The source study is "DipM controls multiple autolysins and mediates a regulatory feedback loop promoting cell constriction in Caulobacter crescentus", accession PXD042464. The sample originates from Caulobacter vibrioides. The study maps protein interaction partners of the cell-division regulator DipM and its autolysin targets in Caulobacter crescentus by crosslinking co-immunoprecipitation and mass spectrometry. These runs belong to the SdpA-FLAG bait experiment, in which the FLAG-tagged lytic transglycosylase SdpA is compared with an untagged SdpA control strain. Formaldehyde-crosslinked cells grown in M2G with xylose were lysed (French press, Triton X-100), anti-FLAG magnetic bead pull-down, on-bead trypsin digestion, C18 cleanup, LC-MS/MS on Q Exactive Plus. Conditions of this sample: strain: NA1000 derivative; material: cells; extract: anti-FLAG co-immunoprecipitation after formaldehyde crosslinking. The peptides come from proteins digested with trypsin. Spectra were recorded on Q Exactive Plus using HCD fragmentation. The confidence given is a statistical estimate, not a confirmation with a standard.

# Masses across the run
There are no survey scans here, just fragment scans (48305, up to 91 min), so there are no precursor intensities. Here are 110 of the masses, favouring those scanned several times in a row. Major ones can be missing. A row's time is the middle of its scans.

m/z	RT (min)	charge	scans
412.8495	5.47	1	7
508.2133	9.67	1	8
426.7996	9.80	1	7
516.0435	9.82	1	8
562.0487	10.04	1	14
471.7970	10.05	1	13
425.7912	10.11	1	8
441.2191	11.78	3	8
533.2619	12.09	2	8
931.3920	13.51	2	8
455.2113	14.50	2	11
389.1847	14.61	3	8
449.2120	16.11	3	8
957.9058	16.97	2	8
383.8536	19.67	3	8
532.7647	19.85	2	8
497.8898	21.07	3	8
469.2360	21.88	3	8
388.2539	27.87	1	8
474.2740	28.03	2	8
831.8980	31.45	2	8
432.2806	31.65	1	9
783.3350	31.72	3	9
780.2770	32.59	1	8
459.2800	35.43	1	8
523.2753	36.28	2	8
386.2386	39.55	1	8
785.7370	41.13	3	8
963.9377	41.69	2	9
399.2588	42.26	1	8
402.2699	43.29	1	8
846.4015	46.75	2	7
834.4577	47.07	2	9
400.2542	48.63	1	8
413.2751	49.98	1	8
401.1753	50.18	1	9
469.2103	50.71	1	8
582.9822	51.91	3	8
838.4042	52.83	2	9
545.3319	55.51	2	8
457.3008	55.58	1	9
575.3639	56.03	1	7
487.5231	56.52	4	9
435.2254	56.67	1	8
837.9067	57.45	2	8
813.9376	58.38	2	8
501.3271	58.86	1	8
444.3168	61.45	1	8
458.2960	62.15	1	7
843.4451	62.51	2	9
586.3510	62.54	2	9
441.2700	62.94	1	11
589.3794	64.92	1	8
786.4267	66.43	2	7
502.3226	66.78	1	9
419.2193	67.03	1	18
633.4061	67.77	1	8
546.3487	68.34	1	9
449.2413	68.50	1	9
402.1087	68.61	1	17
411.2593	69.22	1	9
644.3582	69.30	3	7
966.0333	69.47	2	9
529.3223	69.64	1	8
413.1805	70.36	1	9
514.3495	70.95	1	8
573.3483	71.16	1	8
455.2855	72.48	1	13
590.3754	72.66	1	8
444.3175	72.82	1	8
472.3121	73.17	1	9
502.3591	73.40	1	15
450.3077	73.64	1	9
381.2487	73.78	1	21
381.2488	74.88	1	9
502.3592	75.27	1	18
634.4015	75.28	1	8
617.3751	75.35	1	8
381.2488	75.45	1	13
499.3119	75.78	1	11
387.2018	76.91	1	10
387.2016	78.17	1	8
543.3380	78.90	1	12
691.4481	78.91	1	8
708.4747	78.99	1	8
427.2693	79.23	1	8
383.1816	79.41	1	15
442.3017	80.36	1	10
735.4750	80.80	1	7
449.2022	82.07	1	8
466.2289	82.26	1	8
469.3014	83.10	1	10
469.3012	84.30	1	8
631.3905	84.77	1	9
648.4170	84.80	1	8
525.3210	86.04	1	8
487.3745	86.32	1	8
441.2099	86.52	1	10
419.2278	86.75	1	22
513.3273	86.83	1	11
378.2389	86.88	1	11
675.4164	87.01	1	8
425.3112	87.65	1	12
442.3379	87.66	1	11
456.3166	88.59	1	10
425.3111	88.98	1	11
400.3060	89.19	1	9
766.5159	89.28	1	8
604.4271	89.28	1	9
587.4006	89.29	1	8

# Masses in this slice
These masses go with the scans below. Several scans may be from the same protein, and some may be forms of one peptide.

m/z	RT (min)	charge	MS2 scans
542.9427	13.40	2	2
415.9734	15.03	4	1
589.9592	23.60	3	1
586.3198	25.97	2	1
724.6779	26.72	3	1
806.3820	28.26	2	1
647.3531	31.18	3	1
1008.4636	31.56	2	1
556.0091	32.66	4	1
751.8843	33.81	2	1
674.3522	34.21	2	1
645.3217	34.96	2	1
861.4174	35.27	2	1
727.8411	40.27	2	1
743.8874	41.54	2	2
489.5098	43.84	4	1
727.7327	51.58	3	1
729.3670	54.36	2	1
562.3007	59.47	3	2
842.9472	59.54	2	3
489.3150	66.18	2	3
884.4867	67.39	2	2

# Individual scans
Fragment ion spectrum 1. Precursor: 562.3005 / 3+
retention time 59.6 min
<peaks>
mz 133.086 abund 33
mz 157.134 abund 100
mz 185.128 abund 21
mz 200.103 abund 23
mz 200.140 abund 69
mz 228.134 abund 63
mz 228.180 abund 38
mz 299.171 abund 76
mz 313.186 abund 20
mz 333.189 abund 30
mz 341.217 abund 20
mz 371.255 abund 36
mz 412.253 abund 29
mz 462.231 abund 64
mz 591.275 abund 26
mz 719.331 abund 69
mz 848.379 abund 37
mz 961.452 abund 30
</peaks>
Interpreted peaks: y3 +SAR 333.189; y4 +E 462.231; y5 +E 591.275; y6 +Q 719.331; y7 +E 848.379; y8 +L 961.452; b2 +AI 185.128; b3 +N 299.171; b4 +I 412.253; a2 157.134; int AQ 200.103; int IN-CO 200.140; int IN 228.134; int IAQ 313.186; int INI 341.217
Peptide call: AINIIAQLEQEESAR (very high, 99%)
From: Large ribosomal subunit protein bL19 (rplS, P58167)

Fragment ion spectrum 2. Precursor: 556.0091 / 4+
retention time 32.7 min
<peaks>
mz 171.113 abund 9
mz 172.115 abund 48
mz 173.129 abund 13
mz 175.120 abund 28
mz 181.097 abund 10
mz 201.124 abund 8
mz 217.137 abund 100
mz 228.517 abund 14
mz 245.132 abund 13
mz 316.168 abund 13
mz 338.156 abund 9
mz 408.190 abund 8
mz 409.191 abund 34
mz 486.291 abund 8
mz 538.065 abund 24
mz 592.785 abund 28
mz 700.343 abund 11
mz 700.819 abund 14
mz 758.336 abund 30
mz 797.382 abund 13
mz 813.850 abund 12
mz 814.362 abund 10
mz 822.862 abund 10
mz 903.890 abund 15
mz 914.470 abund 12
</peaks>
Interpreted peaks: y1 +R 175.120; y10²⁺ 592.785; y12²⁺ +TD 700.819; y13²⁺ +D 758.336; y15²⁺ +YQ 903.890; b2 +MI 245.132; b3 +A 316.168; y14-NH3²⁺ 813.850; a2 217.137; int AV 171.113
Peptide call: MIAVYQDTDGWRDHVGSDR (high, 90%)
From: TonB-dependent receptor (CCNA_01585, A0A0H3C7T0)

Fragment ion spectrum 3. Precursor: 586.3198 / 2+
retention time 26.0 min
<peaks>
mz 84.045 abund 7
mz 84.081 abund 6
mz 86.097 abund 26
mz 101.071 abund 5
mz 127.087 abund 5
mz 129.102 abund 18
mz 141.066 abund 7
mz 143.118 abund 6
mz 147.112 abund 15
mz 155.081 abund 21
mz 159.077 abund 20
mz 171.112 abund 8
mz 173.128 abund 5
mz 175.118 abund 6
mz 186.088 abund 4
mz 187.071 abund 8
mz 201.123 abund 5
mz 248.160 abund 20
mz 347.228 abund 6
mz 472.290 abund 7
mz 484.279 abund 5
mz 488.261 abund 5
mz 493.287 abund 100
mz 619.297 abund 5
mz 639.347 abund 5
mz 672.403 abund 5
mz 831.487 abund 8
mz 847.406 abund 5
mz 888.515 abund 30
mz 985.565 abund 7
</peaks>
Interpreted peaks: y1 +K 147.112; y2 +T 248.160; y3 +V 347.228; y8 831.487; y9 +G 888.515; y10 +P 985.565; y10²⁺ 493.287; b2 +GE 187.071; y1-H2O 129.102; y10-H2O²⁺ 484.279; a2 159.077; int PG-CO 127.087; int PG 155.081; int SI-CO 173.128; int SI 201.123; imm(E-H2O) 84.045; imm(K-NH3) 84.081; imm(L/I) 86.097
Peptide call: GEPGGSINIVTK (very high, 99%)
From: TonB-dependent receptor (CCNA_01585, A0A0H3C7T0)

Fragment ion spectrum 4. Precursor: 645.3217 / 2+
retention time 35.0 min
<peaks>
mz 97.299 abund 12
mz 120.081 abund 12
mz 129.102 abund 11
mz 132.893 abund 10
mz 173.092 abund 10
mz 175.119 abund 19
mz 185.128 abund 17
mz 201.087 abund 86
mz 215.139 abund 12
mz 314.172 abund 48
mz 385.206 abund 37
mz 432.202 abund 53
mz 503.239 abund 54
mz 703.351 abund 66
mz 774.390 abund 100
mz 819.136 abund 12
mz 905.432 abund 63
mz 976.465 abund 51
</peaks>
Interpreted peaks: y1 +R 175.119; y3 +PC[Carbamidomethyl] 432.202; y4 +A 503.239; y6 +SI 703.351; y7 +A 774.390; y8 +M 905.432; y9 +A 976.465; b2 +AE 201.087; b3 +I 314.172; b4 +A 385.206; a2 173.092; int IA 185.128
Peptide call: AEIAMASIAPC[Carbamidomethyl]R (very high, 99%)
From: TldD/PmbA family protein (CCNA_02915, A0A0H3CB00)

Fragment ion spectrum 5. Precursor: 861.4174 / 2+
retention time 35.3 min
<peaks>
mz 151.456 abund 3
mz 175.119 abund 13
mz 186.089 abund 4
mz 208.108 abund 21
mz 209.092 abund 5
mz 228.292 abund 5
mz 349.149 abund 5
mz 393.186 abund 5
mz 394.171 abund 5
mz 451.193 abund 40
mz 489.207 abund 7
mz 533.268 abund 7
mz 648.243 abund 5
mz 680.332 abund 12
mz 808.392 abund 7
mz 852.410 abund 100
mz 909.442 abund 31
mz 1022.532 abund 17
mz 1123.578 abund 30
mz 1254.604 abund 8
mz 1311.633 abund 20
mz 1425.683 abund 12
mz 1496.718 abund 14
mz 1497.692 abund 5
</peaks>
Interpreted peaks: y1 +R 175.119; y4 +QTE 533.268; y5 +F 680.332; y6 +Q 808.392; y7 +T 909.442; y8 +L 1022.532; y9 +T 1123.578; y10 +M 1254.604; y11 +G 1311.633; y12 +N 1425.683; y13 +A 1496.718; b2-H2O 208.108; b2-NH3 209.092; b4-H2O 393.186; b4-NH3 394.171; b5-NH3 451.193; prec-H2O²⁺ 852.410; int AN 186.089
Peptide call: QPANGMTLTQFQTER (very high, 99%)
From: EF hand domain protein (CCNA_02838, A0A0H3CBK9)

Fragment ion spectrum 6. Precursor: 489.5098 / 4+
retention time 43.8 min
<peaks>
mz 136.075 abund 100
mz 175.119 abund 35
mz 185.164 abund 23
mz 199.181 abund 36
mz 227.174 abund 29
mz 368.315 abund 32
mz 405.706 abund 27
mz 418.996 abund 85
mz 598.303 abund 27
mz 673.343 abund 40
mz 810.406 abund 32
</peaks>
Interpreted peaks: y1 +R 175.119; y5 673.343; y6 +H 810.406; y6²⁺ 405.706; y10²⁺ 598.303; b2 +LL 227.174; a2 199.181; imm(Y) 136.075
Peptide call: LLYQLEANTVHFVHDR (high, 90%)
From: TonB-dependent receptor (CCNA_01585, A0A0H3C7T0)

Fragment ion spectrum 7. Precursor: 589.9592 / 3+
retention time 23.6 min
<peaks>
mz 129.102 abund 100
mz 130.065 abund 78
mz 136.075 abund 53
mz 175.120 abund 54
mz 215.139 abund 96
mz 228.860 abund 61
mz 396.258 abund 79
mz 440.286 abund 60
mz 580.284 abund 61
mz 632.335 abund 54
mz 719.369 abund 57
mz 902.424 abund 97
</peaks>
Interpreted peaks: y1 +R 175.120; y6 632.335; y7 +S 719.369; b9 902.424
Peptide call: RVGTASTNDFSDASLAR (high, 90%)
From: TldD/PmbA family protein (CCNA_02915, A0A0H3CB00)

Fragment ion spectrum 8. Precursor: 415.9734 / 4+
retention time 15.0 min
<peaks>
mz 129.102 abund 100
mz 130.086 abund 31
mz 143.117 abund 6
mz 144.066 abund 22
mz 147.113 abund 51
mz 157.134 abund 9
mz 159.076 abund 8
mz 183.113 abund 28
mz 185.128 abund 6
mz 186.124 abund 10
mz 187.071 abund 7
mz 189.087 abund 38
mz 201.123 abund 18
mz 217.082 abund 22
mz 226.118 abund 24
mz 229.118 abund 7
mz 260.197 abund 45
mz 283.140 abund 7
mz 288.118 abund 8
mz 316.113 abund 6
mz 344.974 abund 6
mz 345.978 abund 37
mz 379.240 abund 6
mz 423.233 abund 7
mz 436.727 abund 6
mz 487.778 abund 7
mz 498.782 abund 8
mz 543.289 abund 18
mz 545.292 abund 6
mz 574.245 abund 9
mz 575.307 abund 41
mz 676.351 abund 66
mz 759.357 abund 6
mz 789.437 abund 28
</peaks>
Interpreted peaks: y1 +K 147.113; y2 +L 260.197; y5 +GEE 575.307; y6 +T 676.351; y7 +I 789.437; y9²⁺ +GK 487.778; y10²⁺ +D 545.292; b2 +LD 229.118; b8²⁺ 436.727; y1-H2O 129.102; y1-NH3 130.086; a2 201.123; int TG 159.076; int GK 186.124; int GE 187.071; int DT-CO 189.087; int DT 217.082; int TGE 288.118; int GEE 316.113
Peptide call: LDTNKDGKITGEELK (very high, 99%)
From: EF hand domain protein (CCNA_02838, A0A0H3CBK9)

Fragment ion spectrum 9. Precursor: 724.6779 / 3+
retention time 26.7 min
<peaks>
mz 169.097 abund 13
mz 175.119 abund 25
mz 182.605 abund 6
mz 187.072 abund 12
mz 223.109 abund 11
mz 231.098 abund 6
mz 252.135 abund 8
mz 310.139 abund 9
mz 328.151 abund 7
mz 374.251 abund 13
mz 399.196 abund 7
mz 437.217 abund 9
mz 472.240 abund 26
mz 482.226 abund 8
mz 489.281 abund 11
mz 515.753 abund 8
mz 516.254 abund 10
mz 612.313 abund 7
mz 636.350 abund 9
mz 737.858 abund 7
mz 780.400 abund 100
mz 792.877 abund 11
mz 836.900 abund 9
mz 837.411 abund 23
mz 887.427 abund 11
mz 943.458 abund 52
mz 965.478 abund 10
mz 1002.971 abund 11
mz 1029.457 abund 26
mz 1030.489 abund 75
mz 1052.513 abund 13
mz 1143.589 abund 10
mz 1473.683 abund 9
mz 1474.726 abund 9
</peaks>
Interpreted peaks: y1 +R 175.119; y3 +AK 374.251; y4 +D 489.281; y5 +F 636.350; y7 +GS 780.400; y8 +Y 943.458; y8²⁺ 472.240; y9 +S 1030.489; y9²⁺ 515.753; y10 +L 1143.589; y14 1473.683; y16²⁺ +AQ 836.900; y17²⁺ +T 887.427; b2 +AP 169.097; b11 1029.457; y15-NH3²⁺ 792.877; b3-H2O 252.135; b5-H2O 482.226; int GE 187.072; int TE 231.098; int PTE-H2O 310.139; int PTE 328.151; y9²⁺ M+1 516.254
Peptide call: APTETAQGSGELSYGSFDAKR (very high, 99%)
From: TonB-dependent receptor (CCNA_01585, A0A0H3C7T0)

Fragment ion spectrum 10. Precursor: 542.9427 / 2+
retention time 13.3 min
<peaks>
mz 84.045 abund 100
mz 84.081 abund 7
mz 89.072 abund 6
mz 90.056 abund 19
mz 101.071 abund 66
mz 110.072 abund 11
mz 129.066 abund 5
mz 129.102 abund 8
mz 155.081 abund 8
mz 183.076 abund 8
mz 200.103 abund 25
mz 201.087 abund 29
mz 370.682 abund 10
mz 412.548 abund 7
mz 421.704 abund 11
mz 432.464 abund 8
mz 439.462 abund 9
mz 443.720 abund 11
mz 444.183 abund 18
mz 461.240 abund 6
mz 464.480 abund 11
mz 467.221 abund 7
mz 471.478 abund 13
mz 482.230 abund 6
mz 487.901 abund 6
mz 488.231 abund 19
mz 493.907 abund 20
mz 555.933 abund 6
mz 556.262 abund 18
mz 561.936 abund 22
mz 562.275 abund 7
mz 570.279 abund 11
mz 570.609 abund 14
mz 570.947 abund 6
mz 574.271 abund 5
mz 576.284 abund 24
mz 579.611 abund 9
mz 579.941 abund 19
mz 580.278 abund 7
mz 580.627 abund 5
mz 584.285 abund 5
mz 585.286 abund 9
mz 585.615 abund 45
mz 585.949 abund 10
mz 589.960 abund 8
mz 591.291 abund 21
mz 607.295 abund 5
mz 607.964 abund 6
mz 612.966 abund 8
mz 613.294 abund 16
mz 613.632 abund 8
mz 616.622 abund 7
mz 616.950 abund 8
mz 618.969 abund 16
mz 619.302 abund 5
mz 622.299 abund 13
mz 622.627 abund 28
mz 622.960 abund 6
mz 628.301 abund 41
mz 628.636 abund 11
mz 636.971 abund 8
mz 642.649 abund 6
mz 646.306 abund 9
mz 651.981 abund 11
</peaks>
Interpreted peaks: no ion series assigned
Peptide call: no confident match

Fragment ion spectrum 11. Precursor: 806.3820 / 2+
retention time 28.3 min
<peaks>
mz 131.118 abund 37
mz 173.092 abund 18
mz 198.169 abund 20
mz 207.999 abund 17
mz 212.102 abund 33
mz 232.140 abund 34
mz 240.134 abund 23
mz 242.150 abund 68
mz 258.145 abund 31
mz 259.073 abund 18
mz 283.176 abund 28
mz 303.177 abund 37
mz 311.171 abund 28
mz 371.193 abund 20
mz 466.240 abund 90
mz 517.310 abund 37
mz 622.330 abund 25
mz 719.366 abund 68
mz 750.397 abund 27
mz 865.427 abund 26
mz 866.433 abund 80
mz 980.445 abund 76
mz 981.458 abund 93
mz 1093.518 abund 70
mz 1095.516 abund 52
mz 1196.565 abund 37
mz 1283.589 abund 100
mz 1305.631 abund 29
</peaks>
Interpreted peaks: y5 517.310; y7 +SD 719.366; y8 +F 866.433; y9 +D 981.458; y10 +N 1095.516; y11 +T 1196.565; y12 +S 1283.589; b3 +VGT 258.145; b10 980.445; b3-H2O 240.134; b4-H2O 311.171; int TA 173.092
Peptide call: VGTASTNDFSDASLAR (very high, 99%)
From: TldD/PmbA family protein (CCNA_02915, A0A0H3CB00)
Probably mixed in: IQEM[Oxidation]LDDQGVYAGR [z=2] - y2 232.140; b2 242.150; y3 303.177; b3 371.193; y4 466.240; y6 622.330

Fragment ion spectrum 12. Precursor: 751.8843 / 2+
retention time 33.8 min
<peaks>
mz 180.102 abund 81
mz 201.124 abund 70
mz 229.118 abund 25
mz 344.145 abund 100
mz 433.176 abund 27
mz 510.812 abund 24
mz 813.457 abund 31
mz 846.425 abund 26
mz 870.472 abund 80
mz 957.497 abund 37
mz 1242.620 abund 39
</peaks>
Interpreted peaks: y9 813.457; y10 +G 870.472; y11 +S 957.497; y14 +GDL 1242.620; b4 433.176
Peptide call: IM[Oxidation]GDLSGPLGGGVSAR (high, 90%)
From: TonB-dependent receptor (CCNA_01585, A0A0H3C7T0)

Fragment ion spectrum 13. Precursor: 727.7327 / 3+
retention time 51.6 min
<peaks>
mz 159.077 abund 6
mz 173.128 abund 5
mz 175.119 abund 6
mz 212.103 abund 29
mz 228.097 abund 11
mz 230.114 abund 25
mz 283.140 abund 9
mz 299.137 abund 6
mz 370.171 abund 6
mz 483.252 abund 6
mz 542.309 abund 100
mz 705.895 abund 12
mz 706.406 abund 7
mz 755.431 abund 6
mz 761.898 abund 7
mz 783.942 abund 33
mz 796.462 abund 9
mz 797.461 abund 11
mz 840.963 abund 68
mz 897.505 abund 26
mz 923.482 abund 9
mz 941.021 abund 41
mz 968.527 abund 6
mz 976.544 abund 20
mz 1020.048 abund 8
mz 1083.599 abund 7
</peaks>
Interpreted peaks: y1 +R 175.119; y9 1083.599; y9²⁺ 542.309; y12²⁺ +VID 705.895; y13²⁺ +V 755.431; y14²⁺ +G 783.942; y15²⁺ +N 840.963; y16²⁺ +I 897.505; y17²⁺ +S 941.021; y18²⁺ +A 976.544; y19²⁺ +S 1020.048; b3 +AAS 230.114; b3-H2O 212.103; b4-H2O 283.140; b5-H2O 370.171; b6-H2O 483.252; int AS 159.077
Peptide call: AASASINGVVIDPMRLPQSVR (very high, 99%)
From: TonB-dependent receptor (CCNA_01585, A0A0H3C7T0)

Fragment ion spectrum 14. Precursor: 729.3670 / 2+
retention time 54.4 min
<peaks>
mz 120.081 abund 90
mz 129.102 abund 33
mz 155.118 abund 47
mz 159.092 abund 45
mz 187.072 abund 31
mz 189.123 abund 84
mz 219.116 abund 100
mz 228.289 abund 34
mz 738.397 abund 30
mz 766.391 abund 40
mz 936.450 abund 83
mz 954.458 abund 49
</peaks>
Interpreted peaks: y2 +AV 189.123; b6 766.391; b8 +TS 954.458; b8-H2O 936.450; a6 738.397; int DA 187.072; imm(F) 120.081
Peptide call: VRDFTFTSLSDAV (high, 90%)
From: TldD/PmbA family protein (CCNA_02915, A0A0H3CB00)

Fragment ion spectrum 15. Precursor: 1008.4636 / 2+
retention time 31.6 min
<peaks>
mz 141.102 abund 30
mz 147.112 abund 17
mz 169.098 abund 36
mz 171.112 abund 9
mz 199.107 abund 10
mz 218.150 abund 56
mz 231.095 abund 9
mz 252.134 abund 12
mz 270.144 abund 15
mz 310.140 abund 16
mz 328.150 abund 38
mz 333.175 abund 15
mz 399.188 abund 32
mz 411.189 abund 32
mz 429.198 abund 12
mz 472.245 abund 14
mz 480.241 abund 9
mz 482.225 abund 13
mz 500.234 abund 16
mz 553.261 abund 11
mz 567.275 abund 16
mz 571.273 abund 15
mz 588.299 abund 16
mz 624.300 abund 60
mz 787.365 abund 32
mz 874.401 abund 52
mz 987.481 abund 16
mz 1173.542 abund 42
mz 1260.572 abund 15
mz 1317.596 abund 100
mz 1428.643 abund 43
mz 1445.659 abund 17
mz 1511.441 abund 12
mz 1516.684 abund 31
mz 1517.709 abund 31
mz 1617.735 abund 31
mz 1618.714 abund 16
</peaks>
Relative to scan 9, the neutral mass is about 156.10 Da lighter. The peaks in common include scan 9's b2. Moved by the same mass: scan 9's y3 to 218.150 (y2 here), y4 to 333.175 (y3 here), y5 to 480.241 (y4 here), y7 to 624.300 (y6 here), y8 to 787.365 (y7 here).
Interpreted peaks: y1 +K 147.112; y2 +A 218.150; y3 +D 333.175; y4 +F 480.241; y5 +S 567.275; y6 +G 624.300; y7 +Y 787.365; y8 +S 874.401; y9 +L 987.481; y11 +GE 1173.542; y12 +S 1260.572; y13 +G 1317.596; y14 +Q 1445.659; y15 +A 1516.684; y16 +T 1617.735; b2 +AP 169.098; b3 +T 270.144; b4 +E 399.188; b5 +T 500.234; b6 +A 571.273; y14-NH3 1428.643; b3-H2O 252.134; b5-H2O 482.225; b6-H2O 553.261; a2 141.102; int PT-CO 171.112; int PT 199.107; int TE 231.095; int PTE-H2O 310.140; int PTE 328.150; int PTET 429.198
Peptide call: APTETAQGSGELSYGSFDAK (very high, 99%)
From: TonB-dependent receptor (CCNA_01585, A0A0H3C7T0)

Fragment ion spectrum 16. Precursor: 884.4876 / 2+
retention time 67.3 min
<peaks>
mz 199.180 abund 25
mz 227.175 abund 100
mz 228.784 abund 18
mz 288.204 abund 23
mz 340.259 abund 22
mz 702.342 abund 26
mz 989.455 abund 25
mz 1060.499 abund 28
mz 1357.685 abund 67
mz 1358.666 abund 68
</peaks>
Interpreted peaks: y2 +LR 288.204; y6 702.342; y8 +WT 989.455; y9 +A 1060.499; y12 +PSL 1357.685; b2 +LL 227.175; b3 +L 340.259; a2 199.180
Peptide call: LLLAPSLAWTPSDDLR (high, 90%)
From: TonB-dependent receptor (CCNA_01585, A0A0H3C7T0)

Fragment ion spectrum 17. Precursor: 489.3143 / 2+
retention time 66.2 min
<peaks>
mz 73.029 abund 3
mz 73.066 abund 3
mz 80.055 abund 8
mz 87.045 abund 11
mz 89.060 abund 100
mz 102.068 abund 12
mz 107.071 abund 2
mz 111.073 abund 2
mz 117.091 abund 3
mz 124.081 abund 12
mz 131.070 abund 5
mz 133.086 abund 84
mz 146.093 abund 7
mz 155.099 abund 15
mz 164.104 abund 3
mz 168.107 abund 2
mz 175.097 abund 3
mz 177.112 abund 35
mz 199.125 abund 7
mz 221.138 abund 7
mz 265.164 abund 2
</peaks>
Interpreted peaks: no ion series assigned
Peptide call: no confident match

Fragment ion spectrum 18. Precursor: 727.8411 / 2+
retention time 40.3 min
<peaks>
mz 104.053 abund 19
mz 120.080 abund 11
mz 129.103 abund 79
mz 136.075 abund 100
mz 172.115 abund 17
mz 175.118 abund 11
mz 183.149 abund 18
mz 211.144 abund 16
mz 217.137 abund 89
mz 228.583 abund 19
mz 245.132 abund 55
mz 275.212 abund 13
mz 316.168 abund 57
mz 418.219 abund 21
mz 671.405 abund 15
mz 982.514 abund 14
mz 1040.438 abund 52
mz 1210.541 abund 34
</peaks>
Relative to scan 2, this peptide measures about 766.34 Da lighter. Shared peaks include scan 2's b2, b3 and y1.
Interpreted peaks: y1 +R 175.118; y3 +GW 418.219; y8 1040.438; y10 +AV 1210.541; b2 +MI 245.132; b3 +A 316.168; a2 217.137; imm(M) 104.053; imm(Y) 136.075
Peptide call: MIAVYQDTDGWR (high, 90%)
From: TonB-dependent receptor (CCNA_01585, A0A0H3C7T0)

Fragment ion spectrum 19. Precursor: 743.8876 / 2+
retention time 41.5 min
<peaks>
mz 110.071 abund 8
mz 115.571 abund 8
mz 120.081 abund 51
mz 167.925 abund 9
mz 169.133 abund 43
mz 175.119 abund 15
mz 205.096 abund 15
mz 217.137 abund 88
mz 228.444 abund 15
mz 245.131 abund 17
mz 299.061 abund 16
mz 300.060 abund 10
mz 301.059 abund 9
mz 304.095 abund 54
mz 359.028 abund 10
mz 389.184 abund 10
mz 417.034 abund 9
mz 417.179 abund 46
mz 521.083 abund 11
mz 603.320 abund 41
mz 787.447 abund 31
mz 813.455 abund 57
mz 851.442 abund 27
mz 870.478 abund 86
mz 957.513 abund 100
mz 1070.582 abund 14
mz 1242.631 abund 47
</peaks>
Against scan 12, this peptide measures about 15.99 Da lighter. Shared peaks include that scan's y9, y10, y11 and y14. Shifted by that mass: scan 12's b4 to 417.179.
Interpreted peaks: y1 +R 175.119; y7 603.320; y9 +PL 813.455; y10 +G 870.478; y11 +S 957.513; y12 +L 1070.582; y14 +GD 1242.631; b2 +IM 245.131; b4 +GD 417.179; a2 217.137; a4 389.184; int MGD 304.095
Peptide call: IMGDLSGPLGGGVSAR (high, 90%)
From: TonB-dependent receptor (CCNA_01585, A0A0H3C7T0)

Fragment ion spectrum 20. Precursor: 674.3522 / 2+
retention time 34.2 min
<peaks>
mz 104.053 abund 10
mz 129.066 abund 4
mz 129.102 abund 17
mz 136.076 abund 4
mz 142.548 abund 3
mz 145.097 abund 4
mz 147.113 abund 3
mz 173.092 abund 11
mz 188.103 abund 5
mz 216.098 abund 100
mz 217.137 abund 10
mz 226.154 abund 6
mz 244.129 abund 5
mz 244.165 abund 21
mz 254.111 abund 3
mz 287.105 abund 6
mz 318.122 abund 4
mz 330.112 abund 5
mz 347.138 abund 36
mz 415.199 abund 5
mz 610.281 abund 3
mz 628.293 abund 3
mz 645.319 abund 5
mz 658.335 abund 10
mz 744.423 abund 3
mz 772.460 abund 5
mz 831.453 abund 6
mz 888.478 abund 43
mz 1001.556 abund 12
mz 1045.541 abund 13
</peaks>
Interpreted peaks: y1 +K 147.113; y2 +P 244.165; y7 744.423; y8 +S 831.453; y9 +G 888.478; y10 +I 1001.556; b2 +TN 216.098; b3 +M 347.138; y1-H2O 129.102; y2-H2O 226.154; b3-NH3 330.112; a2 188.103; imm(M) 104.053
Peptide call: TNMIGSSLSNVPK (very high, 99%)
From: TonB-dependent receptor (CCNA_01585, A0A0H3C7T0)

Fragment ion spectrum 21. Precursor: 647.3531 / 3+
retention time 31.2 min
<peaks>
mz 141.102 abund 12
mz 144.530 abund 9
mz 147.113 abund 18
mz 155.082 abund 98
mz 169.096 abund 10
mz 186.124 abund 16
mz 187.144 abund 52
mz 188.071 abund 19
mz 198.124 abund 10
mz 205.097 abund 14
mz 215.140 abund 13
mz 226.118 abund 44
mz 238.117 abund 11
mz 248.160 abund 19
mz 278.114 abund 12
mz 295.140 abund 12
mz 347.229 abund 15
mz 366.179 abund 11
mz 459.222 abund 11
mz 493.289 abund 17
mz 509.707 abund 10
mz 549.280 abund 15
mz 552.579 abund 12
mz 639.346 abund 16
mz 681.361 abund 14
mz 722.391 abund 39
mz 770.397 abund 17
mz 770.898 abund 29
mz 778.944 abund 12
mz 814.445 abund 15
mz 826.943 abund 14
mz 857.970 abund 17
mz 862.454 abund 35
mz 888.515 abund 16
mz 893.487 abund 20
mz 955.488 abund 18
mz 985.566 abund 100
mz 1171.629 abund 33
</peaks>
Relative to scan 3, this peptide measures about 768.41 Da heavier. Shared peaks include scan 3's y1, y2, y3, y9, y10 and y10²⁺. Shifted by that mass: that scan's b2 to 955.488 (b11 here).
Interpreted peaks: y1 +K 147.113; y2 +T 248.160; y3 +V 347.229; y9 888.515; y10 +P 985.566; y10²⁺ 493.289; y12 +GE 1171.629; y15²⁺ +SGK 722.391; y18²⁺ +SAL 857.970; y19²⁺ +A 893.487; b2 +GP 155.082; b3 +A 226.118; b11 955.488; b4-H2O 295.140; b5-H2O 366.179; a3 198.124; int PA-CO 141.102; int PA 169.096; int GK 186.124
Peptide call: GPASALSGKGEPGGSINIVTK (very high, 99%)
From: TonB-dependent receptor (CCNA_01585, A0A0H3C7T0)

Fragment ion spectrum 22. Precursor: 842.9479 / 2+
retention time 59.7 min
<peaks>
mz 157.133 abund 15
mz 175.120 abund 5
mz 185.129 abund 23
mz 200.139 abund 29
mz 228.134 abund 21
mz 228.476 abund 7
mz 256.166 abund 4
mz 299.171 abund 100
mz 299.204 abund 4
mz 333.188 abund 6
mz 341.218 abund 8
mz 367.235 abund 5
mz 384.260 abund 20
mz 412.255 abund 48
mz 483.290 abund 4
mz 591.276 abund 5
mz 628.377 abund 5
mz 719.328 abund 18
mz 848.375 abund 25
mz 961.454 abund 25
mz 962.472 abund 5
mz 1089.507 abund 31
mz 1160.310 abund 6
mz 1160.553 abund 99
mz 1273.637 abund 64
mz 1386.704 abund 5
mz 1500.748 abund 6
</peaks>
Same neutral mass as scan 1, in a different charge state and at about the same time. Shared peaks include that scan's b2, b3, b4, y3, y5, y6, y7 and y8.
Interpreted peaks: y1 +R 175.120; y3 +SA 333.188; y5 +EE 591.276; y6 +Q 719.328; y7 +E 848.375; y8 +L 961.454; y9 +Q 1089.507; y10 +A 1160.553; y11 +I 1273.637; y12 +I 1386.704; y13 +N 1500.748; b2 +AI 185.129; b3 +N 299.171; b4 +I 412.255; a2 157.133; a4 384.260; int IN-CO 200.139; int IN 228.134; int INI 341.218
Peptide call: AINIIAQLEQEESAR (very high, 99%)
From: Large ribosomal subunit protein bL19 (rplS, P58167)

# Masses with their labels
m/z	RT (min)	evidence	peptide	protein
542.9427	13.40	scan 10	unlabelled	-
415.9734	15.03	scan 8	LDTNKDGKITGEELK	EF hand domain protein (A0A0H3CBK9)
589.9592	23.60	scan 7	RVGTASTNDFSDASLAR	TldD/PmbA family protein (A0A0H3CB00)
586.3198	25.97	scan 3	GEPGGSINIVTK	TonB-dependent receptor (A0A0H3C7T0)
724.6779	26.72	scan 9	APTETAQGSGELSYGSFDAKR	TonB-dependent receptor (A0A0H3C7T0)
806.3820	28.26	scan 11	VGTASTNDFSDASLAR	TldD/PmbA family protein (A0A0H3CB00)
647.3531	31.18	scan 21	GPASALSGKGEPGGSINIVTK	TonB-dependent receptor (A0A0H3C7T0)
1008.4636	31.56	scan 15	APTETAQGSGELSYGSFDAK	TonB-dependent receptor (A0A0H3C7T0)
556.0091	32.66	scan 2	MIAVYQDTDGWRDHVGSDR	TonB-dependent receptor (A0A0H3C7T0)
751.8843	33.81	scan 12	IM[Oxidation]GDLSGPLGGGVSAR	TonB-dependent receptor (A0A0H3C7T0)
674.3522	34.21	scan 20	TNMIGSSLSNVPK	TonB-dependent receptor (A0A0H3C7T0)
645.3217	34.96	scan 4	AEIAMASIAPC[Carbamidomethyl]R	TldD/PmbA family protein (A0A0H3CB00)
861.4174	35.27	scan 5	QPANGMTLTQFQTER	EF hand domain protein (A0A0H3CBK9)
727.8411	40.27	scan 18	MIAVYQDTDGWR	TonB-dependent receptor (A0A0H3C7T0)
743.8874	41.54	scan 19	IMGDLSGPLGGGVSAR	TonB-dependent receptor (A0A0H3C7T0)
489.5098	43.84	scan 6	LLYQLEANTVHFVHDR	TonB-dependent receptor (A0A0H3C7T0)
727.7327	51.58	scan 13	AASASINGVVIDPMRLPQSVR	TonB-dependent receptor (A0A0H3C7T0)
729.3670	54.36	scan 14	VRDFTFTSLSDAV	TldD/PmbA family protein (A0A0H3CB00)
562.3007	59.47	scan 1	AINIIAQLEQEESAR	rplS
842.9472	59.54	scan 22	AINIIAQLEQEESAR	rplS
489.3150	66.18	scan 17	unlabelled	-
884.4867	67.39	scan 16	LLLAPSLAWTPSDDLR	TonB-dependent receptor (A0A0H3C7T0)

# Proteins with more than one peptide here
- Scans 2, 3, 6, 9, 12, 13, 15, 16, 18, 19, 20 and 21: 11 peptides of TonB-dependent receptor (CCNA_01585, A0A0H3C7T0). These scans cover residues 42-62, 143-251 and 581-593 of its 693 residues.
- Scans 4, 7, 11 and 14: 4 peptides of TldD/PmbA family protein (CCNA_02915, A0A0H3CB00). These scans cover residues 64-80, 126-137 and 429-441 of its 441 residues.
- Scans 5 and 8: 2 peptides of EF hand domain protein (CCNA_02838, A0A0H3CBK9). These scans cover residues 22-36 and 44-58 of its 133 residues.